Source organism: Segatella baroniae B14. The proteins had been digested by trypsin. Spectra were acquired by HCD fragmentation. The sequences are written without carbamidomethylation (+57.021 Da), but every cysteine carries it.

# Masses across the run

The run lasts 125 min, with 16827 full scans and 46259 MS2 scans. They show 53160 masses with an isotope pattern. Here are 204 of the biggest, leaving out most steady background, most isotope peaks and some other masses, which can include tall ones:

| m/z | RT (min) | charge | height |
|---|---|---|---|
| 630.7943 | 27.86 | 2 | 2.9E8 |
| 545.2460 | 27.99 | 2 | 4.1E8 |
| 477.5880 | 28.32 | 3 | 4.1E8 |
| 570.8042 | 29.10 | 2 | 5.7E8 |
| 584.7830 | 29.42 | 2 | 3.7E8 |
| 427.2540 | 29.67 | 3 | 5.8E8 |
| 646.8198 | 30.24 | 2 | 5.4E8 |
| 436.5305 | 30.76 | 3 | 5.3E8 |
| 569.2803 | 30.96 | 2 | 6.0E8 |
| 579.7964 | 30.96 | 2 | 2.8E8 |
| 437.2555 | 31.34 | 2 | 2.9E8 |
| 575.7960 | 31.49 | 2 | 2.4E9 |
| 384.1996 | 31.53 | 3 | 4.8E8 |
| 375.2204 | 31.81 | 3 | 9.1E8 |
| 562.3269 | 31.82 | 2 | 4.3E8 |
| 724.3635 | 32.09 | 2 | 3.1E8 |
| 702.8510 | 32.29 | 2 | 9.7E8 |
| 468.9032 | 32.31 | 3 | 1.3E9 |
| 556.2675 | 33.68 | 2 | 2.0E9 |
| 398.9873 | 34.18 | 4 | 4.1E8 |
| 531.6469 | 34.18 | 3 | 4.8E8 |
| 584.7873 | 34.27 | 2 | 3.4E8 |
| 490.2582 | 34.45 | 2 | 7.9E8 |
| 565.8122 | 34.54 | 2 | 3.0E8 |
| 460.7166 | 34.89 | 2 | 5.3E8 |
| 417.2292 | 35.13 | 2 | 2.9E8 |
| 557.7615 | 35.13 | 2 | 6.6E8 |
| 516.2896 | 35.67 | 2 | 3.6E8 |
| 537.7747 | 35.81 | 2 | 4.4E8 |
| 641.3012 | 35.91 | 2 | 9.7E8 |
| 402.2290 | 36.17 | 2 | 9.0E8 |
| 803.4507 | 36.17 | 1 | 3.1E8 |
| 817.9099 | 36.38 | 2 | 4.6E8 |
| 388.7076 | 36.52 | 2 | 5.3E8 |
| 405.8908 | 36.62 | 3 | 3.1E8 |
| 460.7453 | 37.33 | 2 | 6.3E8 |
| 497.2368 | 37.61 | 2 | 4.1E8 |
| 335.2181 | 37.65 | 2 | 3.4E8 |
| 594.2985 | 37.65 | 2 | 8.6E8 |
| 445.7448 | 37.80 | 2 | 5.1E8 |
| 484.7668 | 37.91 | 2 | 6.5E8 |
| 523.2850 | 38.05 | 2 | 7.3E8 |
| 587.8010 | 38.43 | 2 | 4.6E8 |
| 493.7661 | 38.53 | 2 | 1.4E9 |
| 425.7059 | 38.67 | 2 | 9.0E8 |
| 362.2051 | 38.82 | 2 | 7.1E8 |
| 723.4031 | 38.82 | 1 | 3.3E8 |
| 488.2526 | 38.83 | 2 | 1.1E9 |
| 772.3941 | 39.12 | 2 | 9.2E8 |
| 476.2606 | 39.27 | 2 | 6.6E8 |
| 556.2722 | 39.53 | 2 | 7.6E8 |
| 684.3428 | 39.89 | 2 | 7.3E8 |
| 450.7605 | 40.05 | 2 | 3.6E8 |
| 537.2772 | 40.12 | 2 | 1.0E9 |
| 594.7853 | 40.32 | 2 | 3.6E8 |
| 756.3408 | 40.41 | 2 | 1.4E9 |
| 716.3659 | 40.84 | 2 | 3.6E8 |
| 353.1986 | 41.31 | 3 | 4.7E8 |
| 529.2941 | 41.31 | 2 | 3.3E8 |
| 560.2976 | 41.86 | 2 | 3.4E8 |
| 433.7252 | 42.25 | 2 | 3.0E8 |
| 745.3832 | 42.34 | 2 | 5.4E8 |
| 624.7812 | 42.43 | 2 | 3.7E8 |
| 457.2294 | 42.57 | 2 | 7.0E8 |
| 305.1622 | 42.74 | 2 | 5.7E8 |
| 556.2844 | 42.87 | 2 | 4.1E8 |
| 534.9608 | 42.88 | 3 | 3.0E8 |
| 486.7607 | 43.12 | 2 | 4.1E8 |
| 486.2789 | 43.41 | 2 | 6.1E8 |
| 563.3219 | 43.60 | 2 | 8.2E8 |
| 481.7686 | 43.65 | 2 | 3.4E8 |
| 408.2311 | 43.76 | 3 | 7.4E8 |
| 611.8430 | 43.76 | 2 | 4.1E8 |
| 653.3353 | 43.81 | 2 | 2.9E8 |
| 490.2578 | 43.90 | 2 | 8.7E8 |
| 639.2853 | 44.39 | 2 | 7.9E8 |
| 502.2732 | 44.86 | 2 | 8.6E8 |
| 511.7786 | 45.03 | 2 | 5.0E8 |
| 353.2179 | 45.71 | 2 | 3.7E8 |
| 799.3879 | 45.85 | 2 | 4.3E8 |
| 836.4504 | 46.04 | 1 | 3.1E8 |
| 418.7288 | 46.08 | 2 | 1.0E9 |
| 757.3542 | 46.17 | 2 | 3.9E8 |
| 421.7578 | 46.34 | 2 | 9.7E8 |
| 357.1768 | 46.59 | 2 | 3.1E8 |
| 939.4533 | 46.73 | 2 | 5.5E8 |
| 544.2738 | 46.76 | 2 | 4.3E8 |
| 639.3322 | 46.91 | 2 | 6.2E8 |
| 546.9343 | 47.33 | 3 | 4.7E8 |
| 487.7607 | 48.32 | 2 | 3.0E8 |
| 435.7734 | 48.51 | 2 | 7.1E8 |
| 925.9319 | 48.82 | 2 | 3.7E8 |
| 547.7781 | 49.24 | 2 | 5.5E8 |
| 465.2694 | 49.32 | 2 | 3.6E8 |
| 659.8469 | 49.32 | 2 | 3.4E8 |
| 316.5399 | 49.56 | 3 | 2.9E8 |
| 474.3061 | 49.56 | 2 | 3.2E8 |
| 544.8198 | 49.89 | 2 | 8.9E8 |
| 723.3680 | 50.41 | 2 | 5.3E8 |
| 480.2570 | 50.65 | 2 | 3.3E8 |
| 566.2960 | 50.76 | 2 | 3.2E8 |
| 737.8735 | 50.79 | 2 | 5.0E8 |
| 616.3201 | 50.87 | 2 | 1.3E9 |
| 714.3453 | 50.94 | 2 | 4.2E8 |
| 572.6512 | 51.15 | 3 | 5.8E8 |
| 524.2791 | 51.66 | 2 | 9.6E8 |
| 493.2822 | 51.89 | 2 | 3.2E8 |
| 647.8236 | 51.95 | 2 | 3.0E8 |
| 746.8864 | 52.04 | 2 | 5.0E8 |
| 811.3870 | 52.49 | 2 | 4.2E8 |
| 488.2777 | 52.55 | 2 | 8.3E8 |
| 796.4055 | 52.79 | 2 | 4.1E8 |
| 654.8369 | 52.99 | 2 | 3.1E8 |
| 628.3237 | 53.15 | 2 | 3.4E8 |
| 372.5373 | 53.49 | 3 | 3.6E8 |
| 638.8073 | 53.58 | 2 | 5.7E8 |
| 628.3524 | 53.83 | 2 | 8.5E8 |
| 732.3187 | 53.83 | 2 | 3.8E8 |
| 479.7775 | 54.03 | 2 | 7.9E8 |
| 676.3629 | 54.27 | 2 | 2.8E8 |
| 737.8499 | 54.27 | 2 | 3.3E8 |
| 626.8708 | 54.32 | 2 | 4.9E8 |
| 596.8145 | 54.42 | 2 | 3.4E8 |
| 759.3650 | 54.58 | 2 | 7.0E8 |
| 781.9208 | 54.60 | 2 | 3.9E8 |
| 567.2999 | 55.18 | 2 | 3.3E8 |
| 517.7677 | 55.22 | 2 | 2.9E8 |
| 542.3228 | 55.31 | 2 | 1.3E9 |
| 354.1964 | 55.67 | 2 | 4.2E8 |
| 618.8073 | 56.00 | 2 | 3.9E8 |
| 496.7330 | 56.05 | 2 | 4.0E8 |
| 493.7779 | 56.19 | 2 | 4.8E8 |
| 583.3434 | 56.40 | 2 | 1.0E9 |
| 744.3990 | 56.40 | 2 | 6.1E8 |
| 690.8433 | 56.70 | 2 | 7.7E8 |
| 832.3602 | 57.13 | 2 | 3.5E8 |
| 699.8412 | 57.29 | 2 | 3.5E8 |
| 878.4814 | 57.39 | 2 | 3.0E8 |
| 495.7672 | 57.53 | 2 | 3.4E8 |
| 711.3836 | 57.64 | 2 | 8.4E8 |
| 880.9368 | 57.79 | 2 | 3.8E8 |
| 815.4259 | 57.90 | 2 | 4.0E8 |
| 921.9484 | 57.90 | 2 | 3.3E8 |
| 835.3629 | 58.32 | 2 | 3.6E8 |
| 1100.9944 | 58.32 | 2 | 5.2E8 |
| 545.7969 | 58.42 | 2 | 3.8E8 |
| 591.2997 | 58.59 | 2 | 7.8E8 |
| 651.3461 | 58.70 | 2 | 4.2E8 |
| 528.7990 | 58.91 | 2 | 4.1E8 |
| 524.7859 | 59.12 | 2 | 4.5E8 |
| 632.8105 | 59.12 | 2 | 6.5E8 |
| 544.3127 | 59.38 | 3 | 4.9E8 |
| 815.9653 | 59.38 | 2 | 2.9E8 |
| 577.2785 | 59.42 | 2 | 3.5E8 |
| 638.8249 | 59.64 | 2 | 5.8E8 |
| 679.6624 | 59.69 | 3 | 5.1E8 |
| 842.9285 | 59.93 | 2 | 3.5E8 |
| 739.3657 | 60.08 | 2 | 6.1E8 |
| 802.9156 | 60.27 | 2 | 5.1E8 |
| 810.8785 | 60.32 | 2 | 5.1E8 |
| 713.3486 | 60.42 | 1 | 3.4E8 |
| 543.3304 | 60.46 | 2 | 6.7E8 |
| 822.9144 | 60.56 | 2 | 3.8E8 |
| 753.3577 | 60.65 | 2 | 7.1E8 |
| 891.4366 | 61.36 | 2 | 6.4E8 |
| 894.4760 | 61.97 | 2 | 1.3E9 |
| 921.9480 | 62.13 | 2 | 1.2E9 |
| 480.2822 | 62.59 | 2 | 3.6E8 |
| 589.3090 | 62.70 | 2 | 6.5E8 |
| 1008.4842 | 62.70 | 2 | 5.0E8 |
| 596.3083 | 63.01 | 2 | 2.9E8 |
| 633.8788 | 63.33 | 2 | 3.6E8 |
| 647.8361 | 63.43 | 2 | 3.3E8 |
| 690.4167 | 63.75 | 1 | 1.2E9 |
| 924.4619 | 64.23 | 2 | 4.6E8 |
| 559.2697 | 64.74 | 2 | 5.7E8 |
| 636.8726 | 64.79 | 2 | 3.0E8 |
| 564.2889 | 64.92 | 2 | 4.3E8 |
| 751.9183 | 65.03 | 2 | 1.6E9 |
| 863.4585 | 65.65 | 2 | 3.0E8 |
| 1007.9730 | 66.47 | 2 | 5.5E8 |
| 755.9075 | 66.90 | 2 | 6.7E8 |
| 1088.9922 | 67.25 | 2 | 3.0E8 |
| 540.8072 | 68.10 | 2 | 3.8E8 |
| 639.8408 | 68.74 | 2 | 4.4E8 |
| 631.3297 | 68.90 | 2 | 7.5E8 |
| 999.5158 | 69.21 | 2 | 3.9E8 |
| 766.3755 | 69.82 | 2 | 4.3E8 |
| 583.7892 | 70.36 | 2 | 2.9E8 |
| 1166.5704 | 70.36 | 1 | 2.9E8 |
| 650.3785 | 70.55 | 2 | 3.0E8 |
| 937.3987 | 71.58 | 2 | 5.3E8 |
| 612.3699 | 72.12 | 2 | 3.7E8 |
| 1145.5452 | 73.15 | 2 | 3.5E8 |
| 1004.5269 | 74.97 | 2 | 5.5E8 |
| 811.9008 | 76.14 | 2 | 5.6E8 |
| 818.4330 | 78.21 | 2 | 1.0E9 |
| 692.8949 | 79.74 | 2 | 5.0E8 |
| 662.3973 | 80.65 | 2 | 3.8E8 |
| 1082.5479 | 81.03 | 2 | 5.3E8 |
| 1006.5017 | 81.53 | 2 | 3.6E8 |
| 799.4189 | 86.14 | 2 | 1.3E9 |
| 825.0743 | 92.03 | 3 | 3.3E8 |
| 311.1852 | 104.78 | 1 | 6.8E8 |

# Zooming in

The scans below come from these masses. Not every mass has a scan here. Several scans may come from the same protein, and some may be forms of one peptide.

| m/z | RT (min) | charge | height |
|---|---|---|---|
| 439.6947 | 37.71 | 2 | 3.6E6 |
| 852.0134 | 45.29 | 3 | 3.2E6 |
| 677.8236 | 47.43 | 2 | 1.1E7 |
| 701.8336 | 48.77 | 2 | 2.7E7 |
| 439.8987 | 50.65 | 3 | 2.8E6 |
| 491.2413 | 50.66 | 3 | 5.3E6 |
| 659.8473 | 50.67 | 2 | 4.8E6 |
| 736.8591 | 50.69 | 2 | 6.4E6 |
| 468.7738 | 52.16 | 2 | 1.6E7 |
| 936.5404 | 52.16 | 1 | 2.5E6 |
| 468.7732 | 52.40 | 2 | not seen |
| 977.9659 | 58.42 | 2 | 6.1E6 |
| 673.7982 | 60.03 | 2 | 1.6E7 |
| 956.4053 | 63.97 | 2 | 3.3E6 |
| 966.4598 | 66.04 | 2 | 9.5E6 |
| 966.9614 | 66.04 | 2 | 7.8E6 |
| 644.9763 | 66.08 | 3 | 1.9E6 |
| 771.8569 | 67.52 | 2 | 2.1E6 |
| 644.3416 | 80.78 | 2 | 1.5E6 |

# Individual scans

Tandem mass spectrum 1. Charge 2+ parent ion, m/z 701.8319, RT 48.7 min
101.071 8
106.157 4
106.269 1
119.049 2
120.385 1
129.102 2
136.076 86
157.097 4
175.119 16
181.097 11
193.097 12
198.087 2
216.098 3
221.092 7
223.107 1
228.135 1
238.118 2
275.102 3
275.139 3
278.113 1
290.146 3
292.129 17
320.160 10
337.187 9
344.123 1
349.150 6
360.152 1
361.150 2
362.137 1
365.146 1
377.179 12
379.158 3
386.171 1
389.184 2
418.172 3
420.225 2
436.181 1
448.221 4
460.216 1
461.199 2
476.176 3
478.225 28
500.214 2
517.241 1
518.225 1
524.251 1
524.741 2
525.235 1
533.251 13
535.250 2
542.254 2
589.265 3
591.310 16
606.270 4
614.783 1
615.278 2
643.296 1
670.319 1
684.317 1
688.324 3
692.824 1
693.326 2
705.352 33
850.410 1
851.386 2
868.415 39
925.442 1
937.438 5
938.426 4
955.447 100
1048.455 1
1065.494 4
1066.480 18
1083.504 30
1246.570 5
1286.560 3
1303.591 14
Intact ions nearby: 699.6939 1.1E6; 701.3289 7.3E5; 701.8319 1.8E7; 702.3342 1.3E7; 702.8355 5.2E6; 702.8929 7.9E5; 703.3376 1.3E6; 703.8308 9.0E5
Best hit: VGYQSYNLTSDR (prob. 0.99)
Protein: LPS-assembly protein LptD central domain-containing protein (PBR_1820, D8DUR9, Segatella baroniae)
Marked peaks: 175.12 [y1], 290.15 [y2], 377.18 [y3], 478.23 [y4], 591.31 [y5], 705.35 [y6], 868.42 [y7], 955.45 [y8], 1083.50 [y9], 542.25 [y9++], 1246.57 [y10], 1303.59 [y11], 157.10 [b2], 320.16 [b3], 448.22 [b4], 535.25 [b5], 925.44 [b8], 360.15 [y3-NH3], 460.22 [y4-H2O], 461.20 [y4-NH3], 688.32 [y6-NH3], 850.41 [y7-H2O], 851.39 [y7-NH3], 937.44 [y8-H2O], 938.43 [y8-NH3], 1065.49 [y9-H2O], 1066.48 [y9-NH3], 533.25 [y9-H2O++], 614.78 [y10-H2O++], 615.28 [y10-NH3++], 1286.56 [y11-NH3], 643.30 [y11-H2O++], 517.24 [b5-H2O], 518.23 [b5-NH3], 129.10 [a2], 420.23 [a4], 692.82 [precursor-H2O++], 693.33 [precursor-NH3++], 193.10 [int GY-CO], 198.09 [int QS-H2O], 216.10 [int QS], 221.09 [int GY], 228.14 [int NL], 278.11 [int YN], 292.13 [int YQ], 349.15 [int GYQ], 361.15 [int YQS-H2O], 365.15 [int SYN], 379.16 [int YQS], 436.18 [int GYQS], 101.07 [imm(Q)], 136.08 [imm(Y)]

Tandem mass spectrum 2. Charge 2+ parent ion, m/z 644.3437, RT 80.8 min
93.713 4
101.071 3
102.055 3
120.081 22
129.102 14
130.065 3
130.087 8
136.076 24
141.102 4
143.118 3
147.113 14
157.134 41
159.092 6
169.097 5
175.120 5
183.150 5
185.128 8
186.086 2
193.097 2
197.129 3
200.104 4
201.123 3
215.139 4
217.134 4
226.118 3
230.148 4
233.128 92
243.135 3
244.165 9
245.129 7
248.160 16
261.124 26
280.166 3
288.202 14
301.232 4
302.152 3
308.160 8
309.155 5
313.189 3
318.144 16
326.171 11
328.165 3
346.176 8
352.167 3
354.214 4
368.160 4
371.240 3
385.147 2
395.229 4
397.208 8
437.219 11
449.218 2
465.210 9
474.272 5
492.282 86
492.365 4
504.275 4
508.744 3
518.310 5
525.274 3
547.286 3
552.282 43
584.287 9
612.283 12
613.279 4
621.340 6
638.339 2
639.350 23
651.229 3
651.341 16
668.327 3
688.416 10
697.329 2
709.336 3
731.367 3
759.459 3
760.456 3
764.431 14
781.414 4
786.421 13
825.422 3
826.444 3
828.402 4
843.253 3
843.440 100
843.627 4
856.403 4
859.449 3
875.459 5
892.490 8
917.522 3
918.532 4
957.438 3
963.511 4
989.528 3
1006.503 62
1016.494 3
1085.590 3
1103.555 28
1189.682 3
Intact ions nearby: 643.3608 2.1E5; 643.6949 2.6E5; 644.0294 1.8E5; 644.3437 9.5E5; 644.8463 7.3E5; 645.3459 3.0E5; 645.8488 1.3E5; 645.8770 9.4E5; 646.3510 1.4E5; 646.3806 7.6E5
Best hit: AIPYGFFPFTK (prob. 0.99)
Protein: LPS-assembly protein LptD central domain-containing protein (PBR_1820, D8DUR9, Segatella baroniae)
Marked peaks: 147.11 [y1], 248.16 [y2], 395.23 [y3], 492.28 [y4], 639.35 [y5], 786.42 [y6], 843.44 [y7], 1006.50 [y8], 1103.56 [y9], 552.28 [y9++], 185.13 [b2], 129.10 [y1-H2O], 130.09 [y1-NH3], 230.15 [y2-H2O], 474.27 [y4-H2O], 621.34 [y5-H2O], 825.42 [y7-H2O], 157.13 [a2], 217.13 [int FP-CO], 233.13 [int PY-CO], 245.13 [int FP], 261.12 [int PY], 318.14 [int PYG], 328.17 [int PFT-H2O], 346.18 [int PFT], 352.17 [int GFF], 368.16 [int YGF], 449.22 [int GFFP], 465.21 [int PYGF], 612.28 [int PYGFF], 709.34 [int PYGFFP], 120.08 [imm(F)], 136.08 [imm(Y)]

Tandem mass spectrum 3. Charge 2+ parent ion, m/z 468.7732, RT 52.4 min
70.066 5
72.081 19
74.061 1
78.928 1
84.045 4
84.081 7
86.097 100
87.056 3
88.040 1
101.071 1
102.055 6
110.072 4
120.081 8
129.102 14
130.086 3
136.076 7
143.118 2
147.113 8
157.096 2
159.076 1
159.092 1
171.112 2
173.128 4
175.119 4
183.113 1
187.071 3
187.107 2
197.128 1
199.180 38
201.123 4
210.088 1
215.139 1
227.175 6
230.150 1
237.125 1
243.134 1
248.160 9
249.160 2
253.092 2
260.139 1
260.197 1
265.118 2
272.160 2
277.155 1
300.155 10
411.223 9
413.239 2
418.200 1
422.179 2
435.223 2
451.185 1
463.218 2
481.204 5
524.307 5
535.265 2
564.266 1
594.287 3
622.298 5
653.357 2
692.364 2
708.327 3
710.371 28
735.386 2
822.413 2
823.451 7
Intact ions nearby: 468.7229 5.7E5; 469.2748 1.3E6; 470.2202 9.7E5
Best hit: LLGEIYTK (prob. 0.99)
Protein: LPS-assembly protein LptD central domain-containing protein (PBR_1820, D8DUR9, Segatella baroniae)
Marked peaks: 147.11 [y1], 248.16 [y2], 411.22 [y3], 524.31 [y4], 710.37 [y6], 823.45 [y7], 227.18 [b2], 413.24 [b4], 129.10 [y1-H2O], 130.09 [y1-NH3], 230.15 [y2-H2O], 692.36 [y6-H2O], 199.18 [a2], 143.12 [int LG-CO], 159.08 [int GE-CO], 171.11 [int LG], 187.07 [int GE], 215.14 [int EI-CO], 237.13 [int YT-CO], 243.13 [int EI], 249.16 [int IY-CO], 265.12 [int YT], 277.16 [int IY], 300.16 [int LGE], 463.22 [int GEIY], 74.06 [imm(T)], 84.05 [imm(E-H2O)], 84.08 [imm(K-NH3)], 86.10 [imm(L/I)], 102.06 [imm(E)], 136.08 [imm(Y)]

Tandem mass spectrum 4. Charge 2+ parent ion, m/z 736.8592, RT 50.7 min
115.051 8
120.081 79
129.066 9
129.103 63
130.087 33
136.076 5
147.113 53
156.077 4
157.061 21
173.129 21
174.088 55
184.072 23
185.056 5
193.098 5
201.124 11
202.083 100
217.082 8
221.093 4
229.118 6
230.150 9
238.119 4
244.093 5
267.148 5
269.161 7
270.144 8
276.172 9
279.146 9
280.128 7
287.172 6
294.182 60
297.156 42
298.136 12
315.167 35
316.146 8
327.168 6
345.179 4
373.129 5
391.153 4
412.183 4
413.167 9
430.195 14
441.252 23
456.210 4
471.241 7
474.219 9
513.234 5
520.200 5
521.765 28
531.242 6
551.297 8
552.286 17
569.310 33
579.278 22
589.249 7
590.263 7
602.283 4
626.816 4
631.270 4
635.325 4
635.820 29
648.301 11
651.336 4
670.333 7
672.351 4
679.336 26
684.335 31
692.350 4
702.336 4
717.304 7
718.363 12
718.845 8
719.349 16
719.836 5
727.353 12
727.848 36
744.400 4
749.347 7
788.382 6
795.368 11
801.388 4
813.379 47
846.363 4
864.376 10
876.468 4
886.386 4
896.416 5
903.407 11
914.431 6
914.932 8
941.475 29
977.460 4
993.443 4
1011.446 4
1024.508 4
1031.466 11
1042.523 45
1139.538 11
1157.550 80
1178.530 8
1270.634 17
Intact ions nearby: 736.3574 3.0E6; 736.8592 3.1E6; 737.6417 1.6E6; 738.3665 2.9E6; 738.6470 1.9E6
Best hit: NSIDTKEDQFFK picked at isotope +1 (prob. 0.99)
Protein: LPS-assembly protein LptD central domain-containing protein (PBR_1820, D8DUR9, Segatella baroniae)
Marked peaks: 147.11 [y1], 294.18 [y2], 441.25 [y3], 569.31 [y4], 684.34 [y5], 813.38 [y6], 941.48 [y7], 471.24 [y7++], 1042.52 [y8], 521.77 [y8++], 1157.55 [y9], 579.28 [y9++], 1270.63 [y10], 635.82 [y10++], 679.34 [y11++], 202.08 [b2], 315.17 [b3], 430.20 [b4], 531.24 [b5], 788.38 [b7], 903.41 [b8], 1031.47 [b9], 1178.53 [b10], 129.10 [y1-H2O], 130.09 [y1-NH3], 276.17 [y2-H2O], 551.30 [y4-H2O], 552.29 [y4-NH3], 795.37 [y6-H2O], 1024.51 [y8-H2O], 1139.54 [y9-H2O], 626.82 [y10-H2O++], 670.33 [y11-H2O++], 184.07 [b2-H2O], 185.06 [b2-NH3], 297.16 [b3-H2O], 412.18 [b4-H2O], 413.17 [b4-NH3], 513.23 [b5-H2O], 886.39 [b8-NH3], 174.09 [a2], 287.17 [a3], 727.35 [precursor-H2O++], 727.85 [precursor-NH3++], 173.13 [int SI-CO], 201.12 [int SI], 217.08 [int DT], 229.12 [int ID], 230.15 [int TK], 244.09 [int DQ], 327.17 [int DTK-H2O], 345.18 [int DTK], 474.22 [int DTKE], 120.08 [imm(F)]

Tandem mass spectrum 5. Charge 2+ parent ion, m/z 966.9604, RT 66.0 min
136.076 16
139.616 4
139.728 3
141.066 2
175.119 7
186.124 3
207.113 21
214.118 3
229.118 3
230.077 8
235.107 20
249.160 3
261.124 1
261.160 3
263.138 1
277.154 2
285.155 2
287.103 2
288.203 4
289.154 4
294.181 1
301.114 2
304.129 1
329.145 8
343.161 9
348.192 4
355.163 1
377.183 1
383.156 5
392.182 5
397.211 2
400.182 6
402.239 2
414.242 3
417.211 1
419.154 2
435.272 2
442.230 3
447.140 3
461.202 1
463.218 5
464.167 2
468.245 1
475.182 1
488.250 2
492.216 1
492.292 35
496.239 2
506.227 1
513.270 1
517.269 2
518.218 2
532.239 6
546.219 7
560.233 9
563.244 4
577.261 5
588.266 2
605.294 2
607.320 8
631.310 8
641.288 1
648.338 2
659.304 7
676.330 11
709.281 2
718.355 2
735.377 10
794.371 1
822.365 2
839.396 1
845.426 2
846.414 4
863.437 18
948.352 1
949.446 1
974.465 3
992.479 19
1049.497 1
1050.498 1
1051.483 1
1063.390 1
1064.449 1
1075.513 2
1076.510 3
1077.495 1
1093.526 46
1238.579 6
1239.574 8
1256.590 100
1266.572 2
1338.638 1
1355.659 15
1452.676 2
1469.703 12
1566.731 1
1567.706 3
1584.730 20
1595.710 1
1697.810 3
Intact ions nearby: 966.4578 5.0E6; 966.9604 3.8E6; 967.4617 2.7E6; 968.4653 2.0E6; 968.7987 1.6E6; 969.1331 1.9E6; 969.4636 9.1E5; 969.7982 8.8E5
Best hit: AYIDNVYTEQQDGFLR picked at isotope +1 (prob. 0.99)
Protein: LPS-assembly protein LptD central domain-containing protein (PBR_1820, D8DUR9, Segatella baroniae)
Marked peaks: 175.12 [y1], 288.20 [y2], 435.27 [y3], 492.29 [y4], 607.32 [y5], 735.38 [y6], 863.44 [y7], 992.48 [y8], 1093.53 [y9], 1256.59 [y10], 1355.66 [y11], 1469.70 [y12], 1584.73 [y13], 1697.81 [y14], 235.11 [b2], 348.19 [b3], 463.22 [b4], 577.26 [b5], 676.33 [b6], 839.40 [b7], 718.36 [y6-NH3], 845.43 [y7-H2O], 846.41 [y7-NH3], 974.47 [y8-H2O], 1075.51 [y9-H2O], 1076.51 [y9-NH3], 1238.58 [y10-H2O], 1239.57 [y10-NH3], 1338.64 [y11-NH3], 1452.68 [y12-NH3], 1566.73 [y13-H2O], 1567.71 [y13-NH3], 560.23 [b5-NH3], 659.30 [b6-NH3], 822.37 [b7-NH3], 207.11 [a2], 648.34 [a6], 186.12 [int NV-CO], 214.12 [int NV], 229.12 [int ID], 230.08 [int DN], 249.16 [int YI-CO], 261.16 [int FL], 263.14 [int VY], 277.15 [int YI], 301.11 [int QDG], 329.15 [int DNV], 343.16 [int IDN], 377.18 [int NVY], 392.18 [int YID], 442.23 [int IDNV], 506.23 [int YIDN], 136.08 [imm(Y)]

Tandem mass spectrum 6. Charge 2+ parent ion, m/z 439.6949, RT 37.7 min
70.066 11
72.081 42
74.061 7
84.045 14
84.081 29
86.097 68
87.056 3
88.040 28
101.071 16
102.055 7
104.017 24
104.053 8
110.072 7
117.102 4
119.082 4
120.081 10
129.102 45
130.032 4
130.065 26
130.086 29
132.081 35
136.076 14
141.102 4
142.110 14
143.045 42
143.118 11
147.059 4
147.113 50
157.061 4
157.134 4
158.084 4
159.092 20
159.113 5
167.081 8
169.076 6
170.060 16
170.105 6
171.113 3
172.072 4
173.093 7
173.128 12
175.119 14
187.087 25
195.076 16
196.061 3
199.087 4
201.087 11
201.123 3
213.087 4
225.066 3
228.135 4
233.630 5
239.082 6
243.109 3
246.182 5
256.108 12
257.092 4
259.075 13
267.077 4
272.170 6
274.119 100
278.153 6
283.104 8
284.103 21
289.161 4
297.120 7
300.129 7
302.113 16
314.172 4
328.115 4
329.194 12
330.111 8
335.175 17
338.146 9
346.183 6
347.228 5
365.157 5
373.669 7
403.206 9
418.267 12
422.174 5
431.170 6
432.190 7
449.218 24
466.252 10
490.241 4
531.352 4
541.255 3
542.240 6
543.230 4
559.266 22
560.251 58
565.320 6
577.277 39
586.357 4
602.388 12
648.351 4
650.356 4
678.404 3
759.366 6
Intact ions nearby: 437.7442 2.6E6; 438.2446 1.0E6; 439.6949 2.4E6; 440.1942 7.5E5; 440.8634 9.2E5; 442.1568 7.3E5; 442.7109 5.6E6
Best hit: DWQNGMK (prob. 0.99)
Protein: LPS-assembly protein LptD central domain-containing protein (PBR_1820, D8DUR9, Segatella baroniae)
Marked peaks: 147.11 [y1], 278.15 [y2], 335.18 [y3], 449.22 [y4], 577.28 [y5], 302.11 [b2], 129.10 [y1-H2O], 130.09 [y1-NH3], 432.19 [y4-NH3], 560.25 [y5-NH3], 373.67 [y6-NH3++], 284.10 [b2-H2O], 88.04 [a1], 274.12 [a2], 300.13 [int QNG], 431.17 [int QNGM], 84.05 [imm(Q-NH3)], 84.08 [imm(K-NH3)], 87.06 [imm(N)], 101.07 [imm(Q)], 104.05 [imm(M)], 159.09 [imm(W)]

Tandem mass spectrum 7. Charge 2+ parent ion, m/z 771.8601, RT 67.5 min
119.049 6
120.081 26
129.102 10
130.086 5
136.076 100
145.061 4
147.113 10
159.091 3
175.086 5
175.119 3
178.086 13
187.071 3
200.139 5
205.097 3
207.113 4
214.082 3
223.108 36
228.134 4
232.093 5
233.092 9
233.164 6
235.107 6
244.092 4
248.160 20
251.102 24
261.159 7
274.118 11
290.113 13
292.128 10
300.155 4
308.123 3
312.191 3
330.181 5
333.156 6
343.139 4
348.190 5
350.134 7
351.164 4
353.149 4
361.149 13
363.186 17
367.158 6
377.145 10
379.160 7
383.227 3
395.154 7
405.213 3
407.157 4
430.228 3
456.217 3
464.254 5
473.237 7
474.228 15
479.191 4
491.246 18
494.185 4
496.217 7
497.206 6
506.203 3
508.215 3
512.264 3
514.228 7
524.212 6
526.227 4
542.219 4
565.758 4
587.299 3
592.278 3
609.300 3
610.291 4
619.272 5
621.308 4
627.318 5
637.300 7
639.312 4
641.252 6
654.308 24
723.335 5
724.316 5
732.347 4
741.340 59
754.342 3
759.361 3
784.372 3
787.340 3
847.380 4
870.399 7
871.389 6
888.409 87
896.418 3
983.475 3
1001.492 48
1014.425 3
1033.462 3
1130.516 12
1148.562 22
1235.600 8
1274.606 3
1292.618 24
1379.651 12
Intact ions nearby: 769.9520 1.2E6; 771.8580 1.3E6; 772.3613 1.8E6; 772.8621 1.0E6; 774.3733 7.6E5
Best hit: YSGSFLFSYQDTK (prob. 0.99)
Protein: LPS-assembly protein LptD central domain-containing protein (PBR_1820, D8DUR9, Segatella baroniae)
Marked peaks: 147.11 [y1], 248.16 [y2], 363.19 [y3], 491.25 [y4], 654.31 [y5], 741.34 [y6], 888.41 [y7], 1001.49 [y8], 1148.56 [y9], 1235.60 [y10], 1292.62 [y11], 1379.65 [y12], 251.10 [b2], 308.12 [b3], 395.15 [b4], 542.22 [b5], 129.10 [y1-H2O], 130.09 [y1-NH3], 473.24 [y4-H2O], 723.34 [y6-H2O], 724.32 [y6-NH3], 870.40 [y7-H2O], 983.48 [y8-H2O], 609.30 [y10-H2O++], 1274.61 [y11-H2O], 233.09 [b2-H2O], 290.11 [b3-H2O], 377.15 [b4-H2O], 524.21 [b5-H2O], 637.30 [b6-H2O], 784.37 [b7-H2O], 871.39 [b8-H2O], 223.11 [a2], 367.16 [a4], 514.23 [a5], 145.06 [int SG], 207.11 [int SF-CO], 214.08 [int SGS-H2O], 232.09 [int SGS], 233.16 [int FL-CO], 235.11 [int SF], 244.09 [int QD], 261.16 [int FL], 292.13 [int YQ], 330.18 [int SFL-H2O], 348.19 [int SFL], 361.15 [int SYQ-H2O], 379.16 [int SYQ], 405.21 [int GSFL], 407.16 [int YQD], 494.19 [int SYQD], 526.23 [int FSYQ], 120.08 [imm(F)], 136.08 [imm(Y)]

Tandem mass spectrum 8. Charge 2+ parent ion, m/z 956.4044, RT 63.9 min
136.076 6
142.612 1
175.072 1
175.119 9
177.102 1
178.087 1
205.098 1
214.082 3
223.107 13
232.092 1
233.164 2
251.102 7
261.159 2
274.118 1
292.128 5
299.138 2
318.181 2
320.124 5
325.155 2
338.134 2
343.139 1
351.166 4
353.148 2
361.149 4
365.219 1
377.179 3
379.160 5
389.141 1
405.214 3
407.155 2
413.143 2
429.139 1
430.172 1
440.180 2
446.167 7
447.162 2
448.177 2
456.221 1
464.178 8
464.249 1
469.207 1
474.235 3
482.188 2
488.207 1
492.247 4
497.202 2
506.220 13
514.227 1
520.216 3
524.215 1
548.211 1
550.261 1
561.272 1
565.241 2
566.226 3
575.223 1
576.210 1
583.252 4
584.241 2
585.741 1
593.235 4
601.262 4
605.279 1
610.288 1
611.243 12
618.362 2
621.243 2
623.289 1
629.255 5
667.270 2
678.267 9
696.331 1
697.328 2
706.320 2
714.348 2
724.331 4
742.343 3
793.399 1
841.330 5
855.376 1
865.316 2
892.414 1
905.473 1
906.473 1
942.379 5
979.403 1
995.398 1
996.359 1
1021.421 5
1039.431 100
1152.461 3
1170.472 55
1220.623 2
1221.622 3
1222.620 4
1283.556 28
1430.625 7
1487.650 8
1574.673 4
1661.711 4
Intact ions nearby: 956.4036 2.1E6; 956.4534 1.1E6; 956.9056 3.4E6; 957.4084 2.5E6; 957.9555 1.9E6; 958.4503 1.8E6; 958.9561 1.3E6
Best hit: SYSSGFIMPTYGDESDR (prob. 0.99)
Protein: LPS-assembly protein LptD central domain-containing protein (PBR_1820, D8DUR9, Segatella baroniae)
Marked peaks: 175.12 [y1], 377.18 [y3], 506.22 [y4], 621.24 [y5], 678.27 [y6], 841.33 [y7], 942.38 [y8], 1039.43 [y9], 520.22 [y9++], 1170.47 [y10], 585.74 [y10++], 1283.56 [y11], 1430.63 [y12], 1487.65 [y13], 1574.67 [y14], 1661.71 [y15], 251.10 [b2], 338.13 [b3], 482.19 [b5], 629.26 [b6], 742.34 [b7], 488.21 [y4-H2O], 1021.42 [y9-H2O], 1152.46 [y10-H2O], 320.12 [b3-H2O], 407.16 [b4-H2O], 464.18 [b5-H2O], 611.24 [b6-H2O], 724.33 [b7-H2O], 855.38 [b8-H2O], 223.11 [a2], 601.26 [a6], 714.35 [a7], 175.07 [int SS], 177.10 [int GF-CO], 205.10 [int GF], 214.08 [int SSG-H2O], 232.09 [int SSG], 233.16 [int FI-CO], 261.16 [int FI], 274.12 [int SGF-H2O], 292.13 [int SGF], 318.18 [int GFI], 379.16 [int SSGF], 405.21 [int SGFI], 136.08 [imm(Y)]

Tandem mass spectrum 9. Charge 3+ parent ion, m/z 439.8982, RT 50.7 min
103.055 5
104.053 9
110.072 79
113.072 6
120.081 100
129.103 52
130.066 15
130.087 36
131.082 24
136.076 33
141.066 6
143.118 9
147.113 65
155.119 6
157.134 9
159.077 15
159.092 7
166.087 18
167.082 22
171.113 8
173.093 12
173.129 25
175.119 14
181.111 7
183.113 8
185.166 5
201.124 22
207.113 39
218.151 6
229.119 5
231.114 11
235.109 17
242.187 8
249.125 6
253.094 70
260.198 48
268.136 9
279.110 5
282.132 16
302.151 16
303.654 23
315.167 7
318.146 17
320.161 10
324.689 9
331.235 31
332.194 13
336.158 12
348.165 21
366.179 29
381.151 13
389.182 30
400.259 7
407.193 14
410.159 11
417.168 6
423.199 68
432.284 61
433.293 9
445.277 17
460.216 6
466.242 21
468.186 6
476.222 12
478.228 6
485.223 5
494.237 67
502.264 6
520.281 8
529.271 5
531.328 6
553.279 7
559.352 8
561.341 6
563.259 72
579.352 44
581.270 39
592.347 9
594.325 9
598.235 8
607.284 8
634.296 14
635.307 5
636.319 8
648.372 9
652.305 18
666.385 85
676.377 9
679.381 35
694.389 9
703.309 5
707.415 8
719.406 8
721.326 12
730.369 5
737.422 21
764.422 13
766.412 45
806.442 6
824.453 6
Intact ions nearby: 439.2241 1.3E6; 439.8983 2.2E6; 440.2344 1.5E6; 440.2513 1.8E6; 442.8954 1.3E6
Best hit: HDIGASASFTALK (prob. 0.99)
Protein: LPS-assembly protein LptD central domain-containing protein (PBR_1820, D8DUR9, Segatella baroniae)
Marked peaks: 147.11 [y1], 260.20 [y2], 331.24 [y3], 432.28 [y4], 579.35 [y5], 666.39 [y6], 737.42 [y7], 824.45 [y8], 253.09 [b2], 366.18 [b3], 423.20 [b4], 494.24 [b5], 581.27 [b6], 652.31 [b7], 129.10 [y1-H2O], 130.09 [y1-NH3], 242.19 [y2-H2O], 561.34 [y5-H2O], 648.37 [y6-H2O], 324.69 [y6-H2O++], 719.41 [y7-H2O], 806.44 [y8-H2O], 348.17 [b3-H2O], 476.22 [b5-H2O], 563.26 [b6-H2O], 282.13 [b6-H2O++], 634.30 [b7-H2O], 721.33 [b8-H2O], 485.22 [b10-H2O++], 466.24 [a5], 131.08 [int AS-CO], 141.07 [int AS-H2O], 143.12 [int IG-CO], 159.08 [int AS], 171.11 [int IG], 173.09 [int TA], 201.12 [int DI-CO], 207.11 [int SF-CO], 229.12 [int DI], 231.11 [int FT-H2O], 235.11 [int SF], 249.13 [int FT], 302.15 [int FTA-H2O], 318.15 [int SFT-H2O], 320.16 [int FTA], 336.16 [int SFT], 407.19 [int ASFT], 110.07 [imm(H)], 120.08 [imm(F)]

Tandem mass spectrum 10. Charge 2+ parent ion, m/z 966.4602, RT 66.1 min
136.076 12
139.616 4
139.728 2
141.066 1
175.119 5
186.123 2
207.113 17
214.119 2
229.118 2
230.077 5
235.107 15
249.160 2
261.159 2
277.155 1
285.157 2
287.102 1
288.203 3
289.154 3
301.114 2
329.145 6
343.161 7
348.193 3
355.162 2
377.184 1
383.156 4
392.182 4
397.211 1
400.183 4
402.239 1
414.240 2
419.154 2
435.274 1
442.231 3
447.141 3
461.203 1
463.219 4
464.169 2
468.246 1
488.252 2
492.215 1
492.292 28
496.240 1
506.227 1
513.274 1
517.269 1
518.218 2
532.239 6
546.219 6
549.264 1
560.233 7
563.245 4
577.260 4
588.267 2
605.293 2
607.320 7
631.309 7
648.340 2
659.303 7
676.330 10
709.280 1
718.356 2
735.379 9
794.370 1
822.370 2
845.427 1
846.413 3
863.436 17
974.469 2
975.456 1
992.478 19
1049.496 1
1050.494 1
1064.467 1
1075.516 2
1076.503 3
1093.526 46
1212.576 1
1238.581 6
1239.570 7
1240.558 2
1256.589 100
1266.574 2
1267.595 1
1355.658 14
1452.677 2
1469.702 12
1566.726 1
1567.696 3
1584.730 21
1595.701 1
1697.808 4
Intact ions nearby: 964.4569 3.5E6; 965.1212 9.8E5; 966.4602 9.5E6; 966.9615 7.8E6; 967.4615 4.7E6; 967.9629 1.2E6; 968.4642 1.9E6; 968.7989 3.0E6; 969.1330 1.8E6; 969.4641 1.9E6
Best hit: AYIDNVYTEQQDGFLR (prob. 0.99)
Protein: LPS-assembly protein LptD central domain-containing protein (PBR_1820, D8DUR9, Segatella baroniae)
Marked peaks: 175.12 [y1], 288.20 [y2], 435.27 [y3], 492.29 [y4], 607.32 [y5], 735.38 [y6], 863.44 [y7], 992.48 [y8], 1093.53 [y9], 1256.59 [y10], 1355.66 [y11], 1469.70 [y12], 1584.73 [y13], 1697.81 [y14], 235.11 [b2], 348.19 [b3], 463.22 [b4], 577.26 [b5], 676.33 [b6], 718.36 [y6-NH3], 845.43 [y7-H2O], 846.41 [y7-NH3], 974.47 [y8-H2O], 975.46 [y8-NH3], 1075.52 [y9-H2O], 1076.50 [y9-NH3], 1238.58 [y10-H2O], 1239.57 [y10-NH3], 1452.68 [y12-NH3], 1566.73 [y13-H2O], 1567.70 [y13-NH3], 560.23 [b5-NH3], 659.30 [b6-NH3], 822.37 [b7-NH3], 207.11 [a2], 549.26 [a5], 186.12 [int NV-CO], 214.12 [int NV], 229.12 [int ID], 230.08 [int DN], 249.16 [int YI-CO], 261.16 [int FL], 277.16 [int YI], 301.11 [int QDG], 329.15 [int DNV], 343.16 [int IDN], 377.18 [int NVY], 392.18 [int YID], 442.23 [int IDNV], 506.23 [int YIDN], 136.08 [imm(Y)]

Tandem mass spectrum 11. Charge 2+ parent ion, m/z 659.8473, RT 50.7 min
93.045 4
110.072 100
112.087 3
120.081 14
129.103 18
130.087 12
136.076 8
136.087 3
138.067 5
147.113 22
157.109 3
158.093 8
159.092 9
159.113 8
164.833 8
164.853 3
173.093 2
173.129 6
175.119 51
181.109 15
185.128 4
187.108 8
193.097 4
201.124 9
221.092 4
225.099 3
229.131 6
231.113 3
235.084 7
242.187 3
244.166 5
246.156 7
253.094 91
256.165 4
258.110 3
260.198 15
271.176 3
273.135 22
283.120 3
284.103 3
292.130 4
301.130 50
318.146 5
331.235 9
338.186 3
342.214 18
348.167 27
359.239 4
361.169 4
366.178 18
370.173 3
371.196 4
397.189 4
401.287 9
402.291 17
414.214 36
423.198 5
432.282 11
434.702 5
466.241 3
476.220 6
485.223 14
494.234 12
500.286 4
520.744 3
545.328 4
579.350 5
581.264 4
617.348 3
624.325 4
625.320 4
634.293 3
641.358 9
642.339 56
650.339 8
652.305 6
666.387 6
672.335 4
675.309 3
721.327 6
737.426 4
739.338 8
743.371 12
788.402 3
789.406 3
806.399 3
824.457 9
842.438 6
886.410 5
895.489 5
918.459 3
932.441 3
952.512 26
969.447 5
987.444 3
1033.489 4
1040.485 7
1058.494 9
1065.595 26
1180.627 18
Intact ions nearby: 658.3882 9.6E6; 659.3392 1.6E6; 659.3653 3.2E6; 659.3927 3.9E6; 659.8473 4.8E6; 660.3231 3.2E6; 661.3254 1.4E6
Best hit: HDIGASASFTALK picked at isotope +1 (prob. 0.99)
Protein: LPS-assembly protein LptD central domain-containing protein (PBR_1820, D8DUR9, Segatella baroniae)
Marked peaks: 147.11 [y1], 260.20 [y2], 331.24 [y3], 432.28 [y4], 579.35 [y5], 666.39 [y6], 737.43 [y7], 824.46 [y8], 895.49 [y9], 952.51 [y10], 1065.60 [y11], 1180.63 [y12], 253.09 [b2], 366.18 [b3], 423.20 [b4], 494.23 [b5], 581.26 [b6], 652.31 [b7], 739.34 [b8], 370.17 [b8++], 886.41 [b9], 1058.49 [b11], 129.10 [y1-H2O], 130.09 [y1-NH3], 242.19 [y2-H2O], 235.08 [b2-H2O], 348.17 [b3-H2O], 634.29 [b7-H2O], 721.33 [b8-H2O], 361.17 [b8-H2O++], 434.70 [b9-H2O++], 969.45 [b10-H2O], 485.22 [b10-H2O++], 1040.49 [b11-H2O], 520.74 [b11-H2O++], 225.10 [a2], 338.19 [a3], 466.24 [a5], 650.34 [precursor-H2O++], 173.09 [int TA], 185.13 [int AL], 110.07 [imm(H)], 120.08 [imm(F)]

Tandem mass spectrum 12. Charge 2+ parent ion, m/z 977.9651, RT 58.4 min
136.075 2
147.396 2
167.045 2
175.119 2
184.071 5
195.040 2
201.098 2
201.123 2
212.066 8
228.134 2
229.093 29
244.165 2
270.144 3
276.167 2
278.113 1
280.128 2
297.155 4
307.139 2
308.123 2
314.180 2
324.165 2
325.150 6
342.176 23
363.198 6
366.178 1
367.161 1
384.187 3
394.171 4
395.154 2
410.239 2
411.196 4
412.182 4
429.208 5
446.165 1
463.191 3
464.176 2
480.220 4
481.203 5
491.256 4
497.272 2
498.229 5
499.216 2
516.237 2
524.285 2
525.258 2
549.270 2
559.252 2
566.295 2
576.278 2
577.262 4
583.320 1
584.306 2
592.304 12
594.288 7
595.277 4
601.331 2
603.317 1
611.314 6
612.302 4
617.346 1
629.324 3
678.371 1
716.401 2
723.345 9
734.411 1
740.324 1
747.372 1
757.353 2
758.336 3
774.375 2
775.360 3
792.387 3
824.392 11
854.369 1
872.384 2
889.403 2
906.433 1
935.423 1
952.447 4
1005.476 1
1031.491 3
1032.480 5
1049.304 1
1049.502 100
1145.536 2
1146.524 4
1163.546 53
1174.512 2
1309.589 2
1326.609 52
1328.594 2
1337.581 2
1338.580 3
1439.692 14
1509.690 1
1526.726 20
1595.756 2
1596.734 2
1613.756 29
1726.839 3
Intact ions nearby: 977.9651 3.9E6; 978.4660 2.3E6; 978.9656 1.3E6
Best hit: NNLSSLYNPQTMTQSTR (prob. 0.99)
Protein: LPS-assembly protein LptD central domain-containing protein (PBR_1820, D8DUR9, Segatella baroniae)
Marked peaks: 175.12 [y1], 276.17 [y2], 363.20 [y3], 491.26 [y4], 592.30 [y5], 723.35 [y6], 824.39 [y7], 952.45 [y8], 1049.50 [y9], 525.26 [y9++], 1163.55 [y10], 1326.61 [y11], 1439.69 [y12], 1526.73 [y13], 1613.76 [y14], 1726.84 [y15], 229.09 [b2], 342.18 [b3], 429.21 [b4], 516.24 [b5], 629.32 [b6], 792.39 [b7], 906.43 [b8], 935.42 [y8-NH3], 1031.49 [y9-H2O], 1032.48 [y9-NH3], 1145.54 [y10-H2O], 1146.52 [y10-NH3], 1309.59 [y11-NH3], 1509.69 [y13-NH3], 1595.76 [y14-H2O], 1596.73 [y14-NH3], 212.07 [b2-NH3], 324.17 [b3-H2O], 325.15 [b3-NH3], 411.20 [b4-H2O], 412.18 [b4-NH3], 498.23 [b5-H2O], 499.22 [b5-NH3], 611.31 [b6-H2O], 612.30 [b6-NH3], 774.38 [b7-H2O], 775.36 [b7-NH3], 889.40 [b8-NH3], 201.10 [a2], 314.18 [a3], 601.33 [a6], 201.12 [int LS], 228.13 [int NL], 278.11 [int YN], 559.25 [int PQTMT], 136.08 [imm(Y)]

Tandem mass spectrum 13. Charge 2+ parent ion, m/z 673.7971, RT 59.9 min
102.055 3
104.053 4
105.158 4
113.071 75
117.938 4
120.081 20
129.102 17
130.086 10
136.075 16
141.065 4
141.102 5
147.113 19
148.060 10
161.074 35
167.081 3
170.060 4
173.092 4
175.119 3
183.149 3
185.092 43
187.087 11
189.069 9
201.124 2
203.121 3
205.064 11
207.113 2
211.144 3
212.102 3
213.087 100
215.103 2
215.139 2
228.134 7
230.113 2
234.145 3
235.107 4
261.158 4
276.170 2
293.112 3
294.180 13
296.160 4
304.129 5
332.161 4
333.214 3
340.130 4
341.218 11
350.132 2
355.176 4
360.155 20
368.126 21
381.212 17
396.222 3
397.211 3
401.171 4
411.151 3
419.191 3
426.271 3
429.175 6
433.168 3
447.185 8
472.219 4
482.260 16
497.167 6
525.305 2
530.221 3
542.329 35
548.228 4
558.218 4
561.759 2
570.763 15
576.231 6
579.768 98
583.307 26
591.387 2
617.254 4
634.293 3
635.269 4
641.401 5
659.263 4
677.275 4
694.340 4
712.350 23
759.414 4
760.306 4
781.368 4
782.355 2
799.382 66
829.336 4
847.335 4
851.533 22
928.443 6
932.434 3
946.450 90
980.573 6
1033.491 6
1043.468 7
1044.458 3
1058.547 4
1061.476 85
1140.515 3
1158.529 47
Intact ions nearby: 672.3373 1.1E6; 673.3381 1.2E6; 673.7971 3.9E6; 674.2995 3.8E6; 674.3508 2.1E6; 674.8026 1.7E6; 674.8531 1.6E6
Best hit: GMPDFSETTSFK (prob. 0.99)
Protein: LPS-assembly protein LptD central domain-containing protein (PBR_1820, D8DUR9, Segatella baroniae)
Marked peaks: 147.11 [y1], 294.18 [y2], 381.21 [y3], 482.26 [y4], 583.31 [y5], 712.35 [y6], 799.38 [y7], 946.45 [y8], 1061.48 [y9], 1158.53 [y10], 579.77 [y10++], 189.07 [b2], 129.10 [y1-H2O], 130.09 [y1-NH3], 276.17 [y2-H2O], 694.34 [y6-H2O], 781.37 [y7-H2O], 782.36 [y7-NH3], 928.44 [y8-H2O], 1043.47 [y9-H2O], 1044.46 [y9-NH3], 1140.52 [y10-H2O], 570.76 [y10-H2O++], 847.34 [b8-H2O], 161.07 [a2], 185.09 [int PD-CO], 207.11 [int FS-CO], 213.09 [int PD], 235.11 [int FS], 350.13 [int DFS], 360.16 [int PDF], 447.19 [int PDFS], 576.23 [int PDFSE], 677.28 [int PDFSET], 102.06 [imm(E)], 104.05 [imm(M)], 120.08 [imm(F)]
Likely also present: M[Oxidation]GYEPIVPALNK (2+, m/z 674.35): 205.06 [b2], 261.16 [y2], 368.13 [b3], 497.17 [b4], 542.33 [y5], 641.40 [y6], 851.53 [y8], 980.57 [y9]

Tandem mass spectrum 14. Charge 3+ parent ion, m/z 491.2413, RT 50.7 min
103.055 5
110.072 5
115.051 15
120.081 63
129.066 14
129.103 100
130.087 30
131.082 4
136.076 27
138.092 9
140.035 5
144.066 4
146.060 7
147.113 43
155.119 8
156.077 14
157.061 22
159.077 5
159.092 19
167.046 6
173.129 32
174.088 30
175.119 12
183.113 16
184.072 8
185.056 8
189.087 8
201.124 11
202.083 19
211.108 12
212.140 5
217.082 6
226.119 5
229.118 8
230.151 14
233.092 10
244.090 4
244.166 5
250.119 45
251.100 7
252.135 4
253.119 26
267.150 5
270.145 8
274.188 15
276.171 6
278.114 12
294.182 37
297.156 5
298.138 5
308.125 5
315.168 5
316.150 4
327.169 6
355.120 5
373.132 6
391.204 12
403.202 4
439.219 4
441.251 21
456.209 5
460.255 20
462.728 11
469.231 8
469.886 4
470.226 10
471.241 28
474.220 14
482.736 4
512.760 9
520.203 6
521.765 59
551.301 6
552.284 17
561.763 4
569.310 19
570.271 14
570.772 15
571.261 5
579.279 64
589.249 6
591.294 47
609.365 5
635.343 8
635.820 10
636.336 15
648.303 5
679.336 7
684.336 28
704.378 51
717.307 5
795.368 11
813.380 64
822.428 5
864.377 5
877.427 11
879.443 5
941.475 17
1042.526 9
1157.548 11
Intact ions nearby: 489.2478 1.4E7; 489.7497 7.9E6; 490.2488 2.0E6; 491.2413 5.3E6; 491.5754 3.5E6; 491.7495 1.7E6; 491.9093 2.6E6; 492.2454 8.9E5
Best hit: NSIDTKEDQFFK (prob. 0.99)
Protein: LPS-assembly protein LptD central domain-containing protein (PBR_1820, D8DUR9, Segatella baroniae)
Marked peaks: 147.11 [y1], 294.18 [y2], 441.25 [y3], 569.31 [y4], 684.34 [y5], 813.38 [y6], 941.48 [y7], 471.24 [y7++], 1042.53 [y8], 521.77 [y8++], 1157.55 [y9], 579.28 [y9++], 635.82 [y10++], 679.34 [y11++], 202.08 [b2], 315.17 [b3], 129.10 [y1-H2O], 130.09 [y1-NH3], 276.17 [y2-H2O], 551.30 [y4-H2O], 552.28 [y4-NH3], 795.37 [y6-H2O], 462.73 [y7-NH3++], 512.76 [y8-H2O++], 570.27 [y9-H2O++], 184.07 [b2-H2O], 185.06 [b2-NH3], 297.16 [b3-H2O], 298.14 [b3-NH3], 174.09 [a2], 173.13 [int SI-CO], 183.11 [int SI-H2O], 189.09 [int DT-CO], 201.12 [int SI], 212.14 [int TK-H2O], 217.08 [int DT], 229.12 [int ID], 230.15 [int TK], 316.15 [int SID], 474.22 [int DTKE], 520.20 [int EDQF], 120.08 [imm(F)], 570.77 [y9-H2O++ M+1]

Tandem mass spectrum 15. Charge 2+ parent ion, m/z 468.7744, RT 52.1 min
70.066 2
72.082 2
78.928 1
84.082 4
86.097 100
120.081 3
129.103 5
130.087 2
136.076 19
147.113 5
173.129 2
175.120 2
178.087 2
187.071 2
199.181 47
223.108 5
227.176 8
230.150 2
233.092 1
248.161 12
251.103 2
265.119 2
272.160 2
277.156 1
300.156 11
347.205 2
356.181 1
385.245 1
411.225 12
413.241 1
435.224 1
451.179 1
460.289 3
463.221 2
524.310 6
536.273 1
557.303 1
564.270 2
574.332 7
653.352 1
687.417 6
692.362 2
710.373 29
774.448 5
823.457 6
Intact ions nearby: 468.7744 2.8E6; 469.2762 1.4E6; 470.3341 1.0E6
Same precursor as scan 3 and at about the same time. The peaks in common include scan 3's b2, b4, y1, y2, y3, y4, y6 and y7.
Best hit: LLGEIYTK (prob. 0.99)
Protein: LPS-assembly protein LptD central domain-containing protein (PBR_1820, D8DUR9, Segatella baroniae)
Marked peaks: 147.11 [y1], 248.16 [y2], 411.23 [y3], 524.31 [y4], 653.35 [y5], 710.37 [y6], 823.46 [y7], 227.18 [b2], 413.24 [b4], 129.10 [y1-H2O], 130.09 [y1-NH3], 230.15 [y2-H2O], 692.36 [y6-H2O], 199.18 [a2], 385.25 [a4], 187.07 [int GE], 265.12 [int YT], 277.16 [int IY], 300.16 [int LGE], 463.22 [int GEIY], 84.08 [imm(K-NH3)], 86.10 [imm(L/I)], 136.08 [imm(Y)]

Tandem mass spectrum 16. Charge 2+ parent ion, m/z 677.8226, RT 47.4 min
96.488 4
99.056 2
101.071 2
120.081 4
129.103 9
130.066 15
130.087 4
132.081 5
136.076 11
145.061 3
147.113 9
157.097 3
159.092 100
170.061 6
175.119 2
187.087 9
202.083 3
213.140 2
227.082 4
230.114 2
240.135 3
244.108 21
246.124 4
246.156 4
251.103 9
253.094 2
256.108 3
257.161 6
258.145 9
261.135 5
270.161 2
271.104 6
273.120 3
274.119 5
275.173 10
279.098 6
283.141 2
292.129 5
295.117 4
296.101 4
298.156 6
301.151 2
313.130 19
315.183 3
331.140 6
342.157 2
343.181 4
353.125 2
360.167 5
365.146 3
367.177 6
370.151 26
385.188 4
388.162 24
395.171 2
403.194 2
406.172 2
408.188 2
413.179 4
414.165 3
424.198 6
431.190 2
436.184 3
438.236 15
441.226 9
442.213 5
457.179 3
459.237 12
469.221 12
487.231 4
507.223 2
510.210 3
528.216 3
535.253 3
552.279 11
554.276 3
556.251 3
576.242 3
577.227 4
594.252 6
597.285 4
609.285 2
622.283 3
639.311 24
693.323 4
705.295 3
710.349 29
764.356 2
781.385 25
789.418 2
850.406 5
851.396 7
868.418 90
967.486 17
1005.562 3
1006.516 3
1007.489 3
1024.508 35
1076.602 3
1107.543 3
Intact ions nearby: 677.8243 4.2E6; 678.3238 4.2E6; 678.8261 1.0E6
Best hit: GSWGVSAASNYQK (prob. 0.99)
Protein: LPS-assembly protein LptD central domain-containing protein (PBR_1820, D8DUR9, Segatella baroniae)
Marked peaks: 147.11 [y1], 275.17 [y2], 438.24 [y3], 552.28 [y4], 639.31 [y5], 710.35 [y6], 781.39 [y7], 868.42 [y8], 967.49 [y9], 1024.51 [y10], 145.06 [b2], 331.14 [b3], 388.16 [b4], 487.23 [b5], 129.10 [y1-H2O], 130.09 [y1-NH3], 257.16 [y2-H2O], 258.15 [y2-NH3], 535.25 [y4-NH3], 622.28 [y5-NH3], 693.32 [y6-NH3], 764.36 [y7-NH3], 850.41 [y8-H2O], 851.40 [y8-NH3], 1007.49 [y10-NH3], 597.29 [y11-NH3++], 313.13 [b3-H2O], 370.15 [b4-H2O], 469.22 [b5-H2O], 556.25 [b6-H2O], 360.17 [a4], 459.24 [a5], 157.10 [int GV], 202.08 [int SN], 230.11 [int SAA], 244.11 [int WG], 246.12 [int SW-CO], 256.11 [int SW-H2O], 273.12 [int ASN], 274.12 [int SW], 292.13 [int YQ], 365.15 [int SNY], 406.17 [int NYQ], 436.18 [int ASNY], 101.07 [imm(Q)], 136.08 [imm(Y)], 159.09 [imm(W)]

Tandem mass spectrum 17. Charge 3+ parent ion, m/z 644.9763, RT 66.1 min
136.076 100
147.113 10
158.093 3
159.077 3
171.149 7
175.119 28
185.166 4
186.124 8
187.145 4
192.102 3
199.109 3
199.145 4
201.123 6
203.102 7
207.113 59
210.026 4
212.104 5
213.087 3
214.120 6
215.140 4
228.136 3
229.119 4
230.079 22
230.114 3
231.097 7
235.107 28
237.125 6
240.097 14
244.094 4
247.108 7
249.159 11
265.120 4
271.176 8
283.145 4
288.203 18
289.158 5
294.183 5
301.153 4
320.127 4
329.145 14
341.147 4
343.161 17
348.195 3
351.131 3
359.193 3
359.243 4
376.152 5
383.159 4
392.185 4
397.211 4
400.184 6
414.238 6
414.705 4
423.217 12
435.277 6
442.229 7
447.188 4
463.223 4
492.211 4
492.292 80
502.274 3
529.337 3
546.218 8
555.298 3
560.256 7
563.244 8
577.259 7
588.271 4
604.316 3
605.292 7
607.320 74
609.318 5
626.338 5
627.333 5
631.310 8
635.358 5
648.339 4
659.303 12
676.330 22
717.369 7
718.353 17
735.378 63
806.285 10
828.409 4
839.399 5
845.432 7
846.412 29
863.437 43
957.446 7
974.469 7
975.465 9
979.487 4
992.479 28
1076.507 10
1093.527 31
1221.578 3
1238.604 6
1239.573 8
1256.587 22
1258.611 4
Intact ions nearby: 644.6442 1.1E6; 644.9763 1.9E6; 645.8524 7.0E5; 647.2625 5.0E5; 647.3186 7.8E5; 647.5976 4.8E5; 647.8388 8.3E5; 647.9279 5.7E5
Best hit: AYIDNVYTEQQDGFLR picked at isotope +1 (prob. 0.99)
Protein: LPS-assembly protein LptD central domain-containing protein (PBR_1820, D8DUR9, Segatella baroniae)
Marked peaks: 175.12 [y1], 288.20 [y2], 492.29 [y4], 607.32 [y5], 735.38 [y6], 863.44 [y7], 992.48 [y8], 1093.53 [y9], 1256.59 [y10], 235.11 [b2], 348.20 [b3], 463.22 [b4], 577.26 [b5], 676.33 [b6], 839.40 [b7], 158.09 [y1-NH3], 271.18 [y2-NH3], 717.37 [y6-H2O], 718.35 [y6-NH3], 845.43 [y7-H2O], 846.41 [y7-NH3], 423.22 [y7-H2O++], 974.47 [y8-H2O], 1076.51 [y9-NH3], 1239.57 [y10-NH3], 659.30 [b6-NH3], 207.11 [a2], 648.34 [a6], 186.12 [int NV-CO], 201.12 [int ID-CO], 203.10 [int TE-CO], 213.09 [int TE-H2O], 214.12 [int NV], 229.12 [int ID], 230.08 [int DN], 231.10 [int TE], 237.13 [int YT-CO], 244.09 [int QD], 247.11 [int YT-H2O], 265.12 [int YT], 320.13 [int DGF], 329.15 [int DNV], 343.16 [int IDN], 442.23 [int IDNV], 492.21 [int DNVY], 136.08 [imm(Y)], 975.47 [y8-H2O M+1]

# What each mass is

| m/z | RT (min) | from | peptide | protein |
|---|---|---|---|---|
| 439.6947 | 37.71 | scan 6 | DWQNGMK | LPS-assembly protein LptD central domain-containing protein (D8DUR9) |
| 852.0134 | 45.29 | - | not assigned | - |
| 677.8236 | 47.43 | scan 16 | GSWGVSAASNYQK | LPS-assembly protein LptD central domain-containing protein (D8DUR9) |
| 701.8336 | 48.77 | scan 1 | VGYQSYNLTSDR | LPS-assembly protein LptD central domain-containing protein (D8DUR9) |
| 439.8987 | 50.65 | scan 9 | HDIGASASFTALK | LPS-assembly protein LptD central domain-containing protein (D8DUR9) |
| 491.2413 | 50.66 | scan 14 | NSIDTKEDQFFK | LPS-assembly protein LptD central domain-containing protein (D8DUR9) |
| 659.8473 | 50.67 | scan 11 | HDIGASASFTALK picked at isotope +1 | LPS-assembly protein LptD central domain-containing protein (D8DUR9) |
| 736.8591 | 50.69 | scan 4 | NSIDTKEDQFFK picked at isotope +1 | LPS-assembly protein LptD central domain-containing protein (D8DUR9) |
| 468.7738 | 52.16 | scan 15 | LLGEIYTK | LPS-assembly protein LptD central domain-containing protein (D8DUR9) |
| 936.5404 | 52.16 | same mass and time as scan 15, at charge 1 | LLGEIYTK | LPS-assembly protein LptD central domain-containing protein (D8DUR9) |
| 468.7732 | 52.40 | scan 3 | LLGEIYTK | LPS-assembly protein LptD central domain-containing protein (D8DUR9) |
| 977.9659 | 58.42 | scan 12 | NNLSSLYNPQTMTQSTR | LPS-assembly protein LptD central domain-containing protein (D8DUR9) |
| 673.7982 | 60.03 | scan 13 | GMPDFSETTSFK | LPS-assembly protein LptD central domain-containing protein (D8DUR9) |
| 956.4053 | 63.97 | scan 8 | SYSSGFIMPTYGDESDR | LPS-assembly protein LptD central domain-containing protein (D8DUR9) |
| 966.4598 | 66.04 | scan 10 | AYIDNVYTEQQDGFLR | LPS-assembly protein LptD central domain-containing protein (D8DUR9) |
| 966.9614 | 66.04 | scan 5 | AYIDNVYTEQQDGFLR picked at isotope +1 | LPS-assembly protein LptD central domain-containing protein (D8DUR9) |
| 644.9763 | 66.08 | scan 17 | AYIDNVYTEQQDGFLR picked at isotope +1 | LPS-assembly protein LptD central domain-containing protein (D8DUR9) |
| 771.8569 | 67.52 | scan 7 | YSGSFLFSYQDTK | LPS-assembly protein LptD central domain-containing protein (D8DUR9) |
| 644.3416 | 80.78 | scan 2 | AIPYGFFPFTK | LPS-assembly protein LptD central domain-containing protein (D8DUR9) |

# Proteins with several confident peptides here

- Scans 1, 2, 3, 4, 5, 6, 7, 8, 9, 10, 11, 12, 13, 14, 15, 16 and 17: 12 peptides of LPS-assembly protein LptD central domain-containing protein (PBR_1820, D8DUR9, Segatella baroniae). These scans cover residues 103-114, 165-180, 241-268, 289-309, 313-325, 330-341, 372-388, 462-473 and 479-498 of its 923 residues.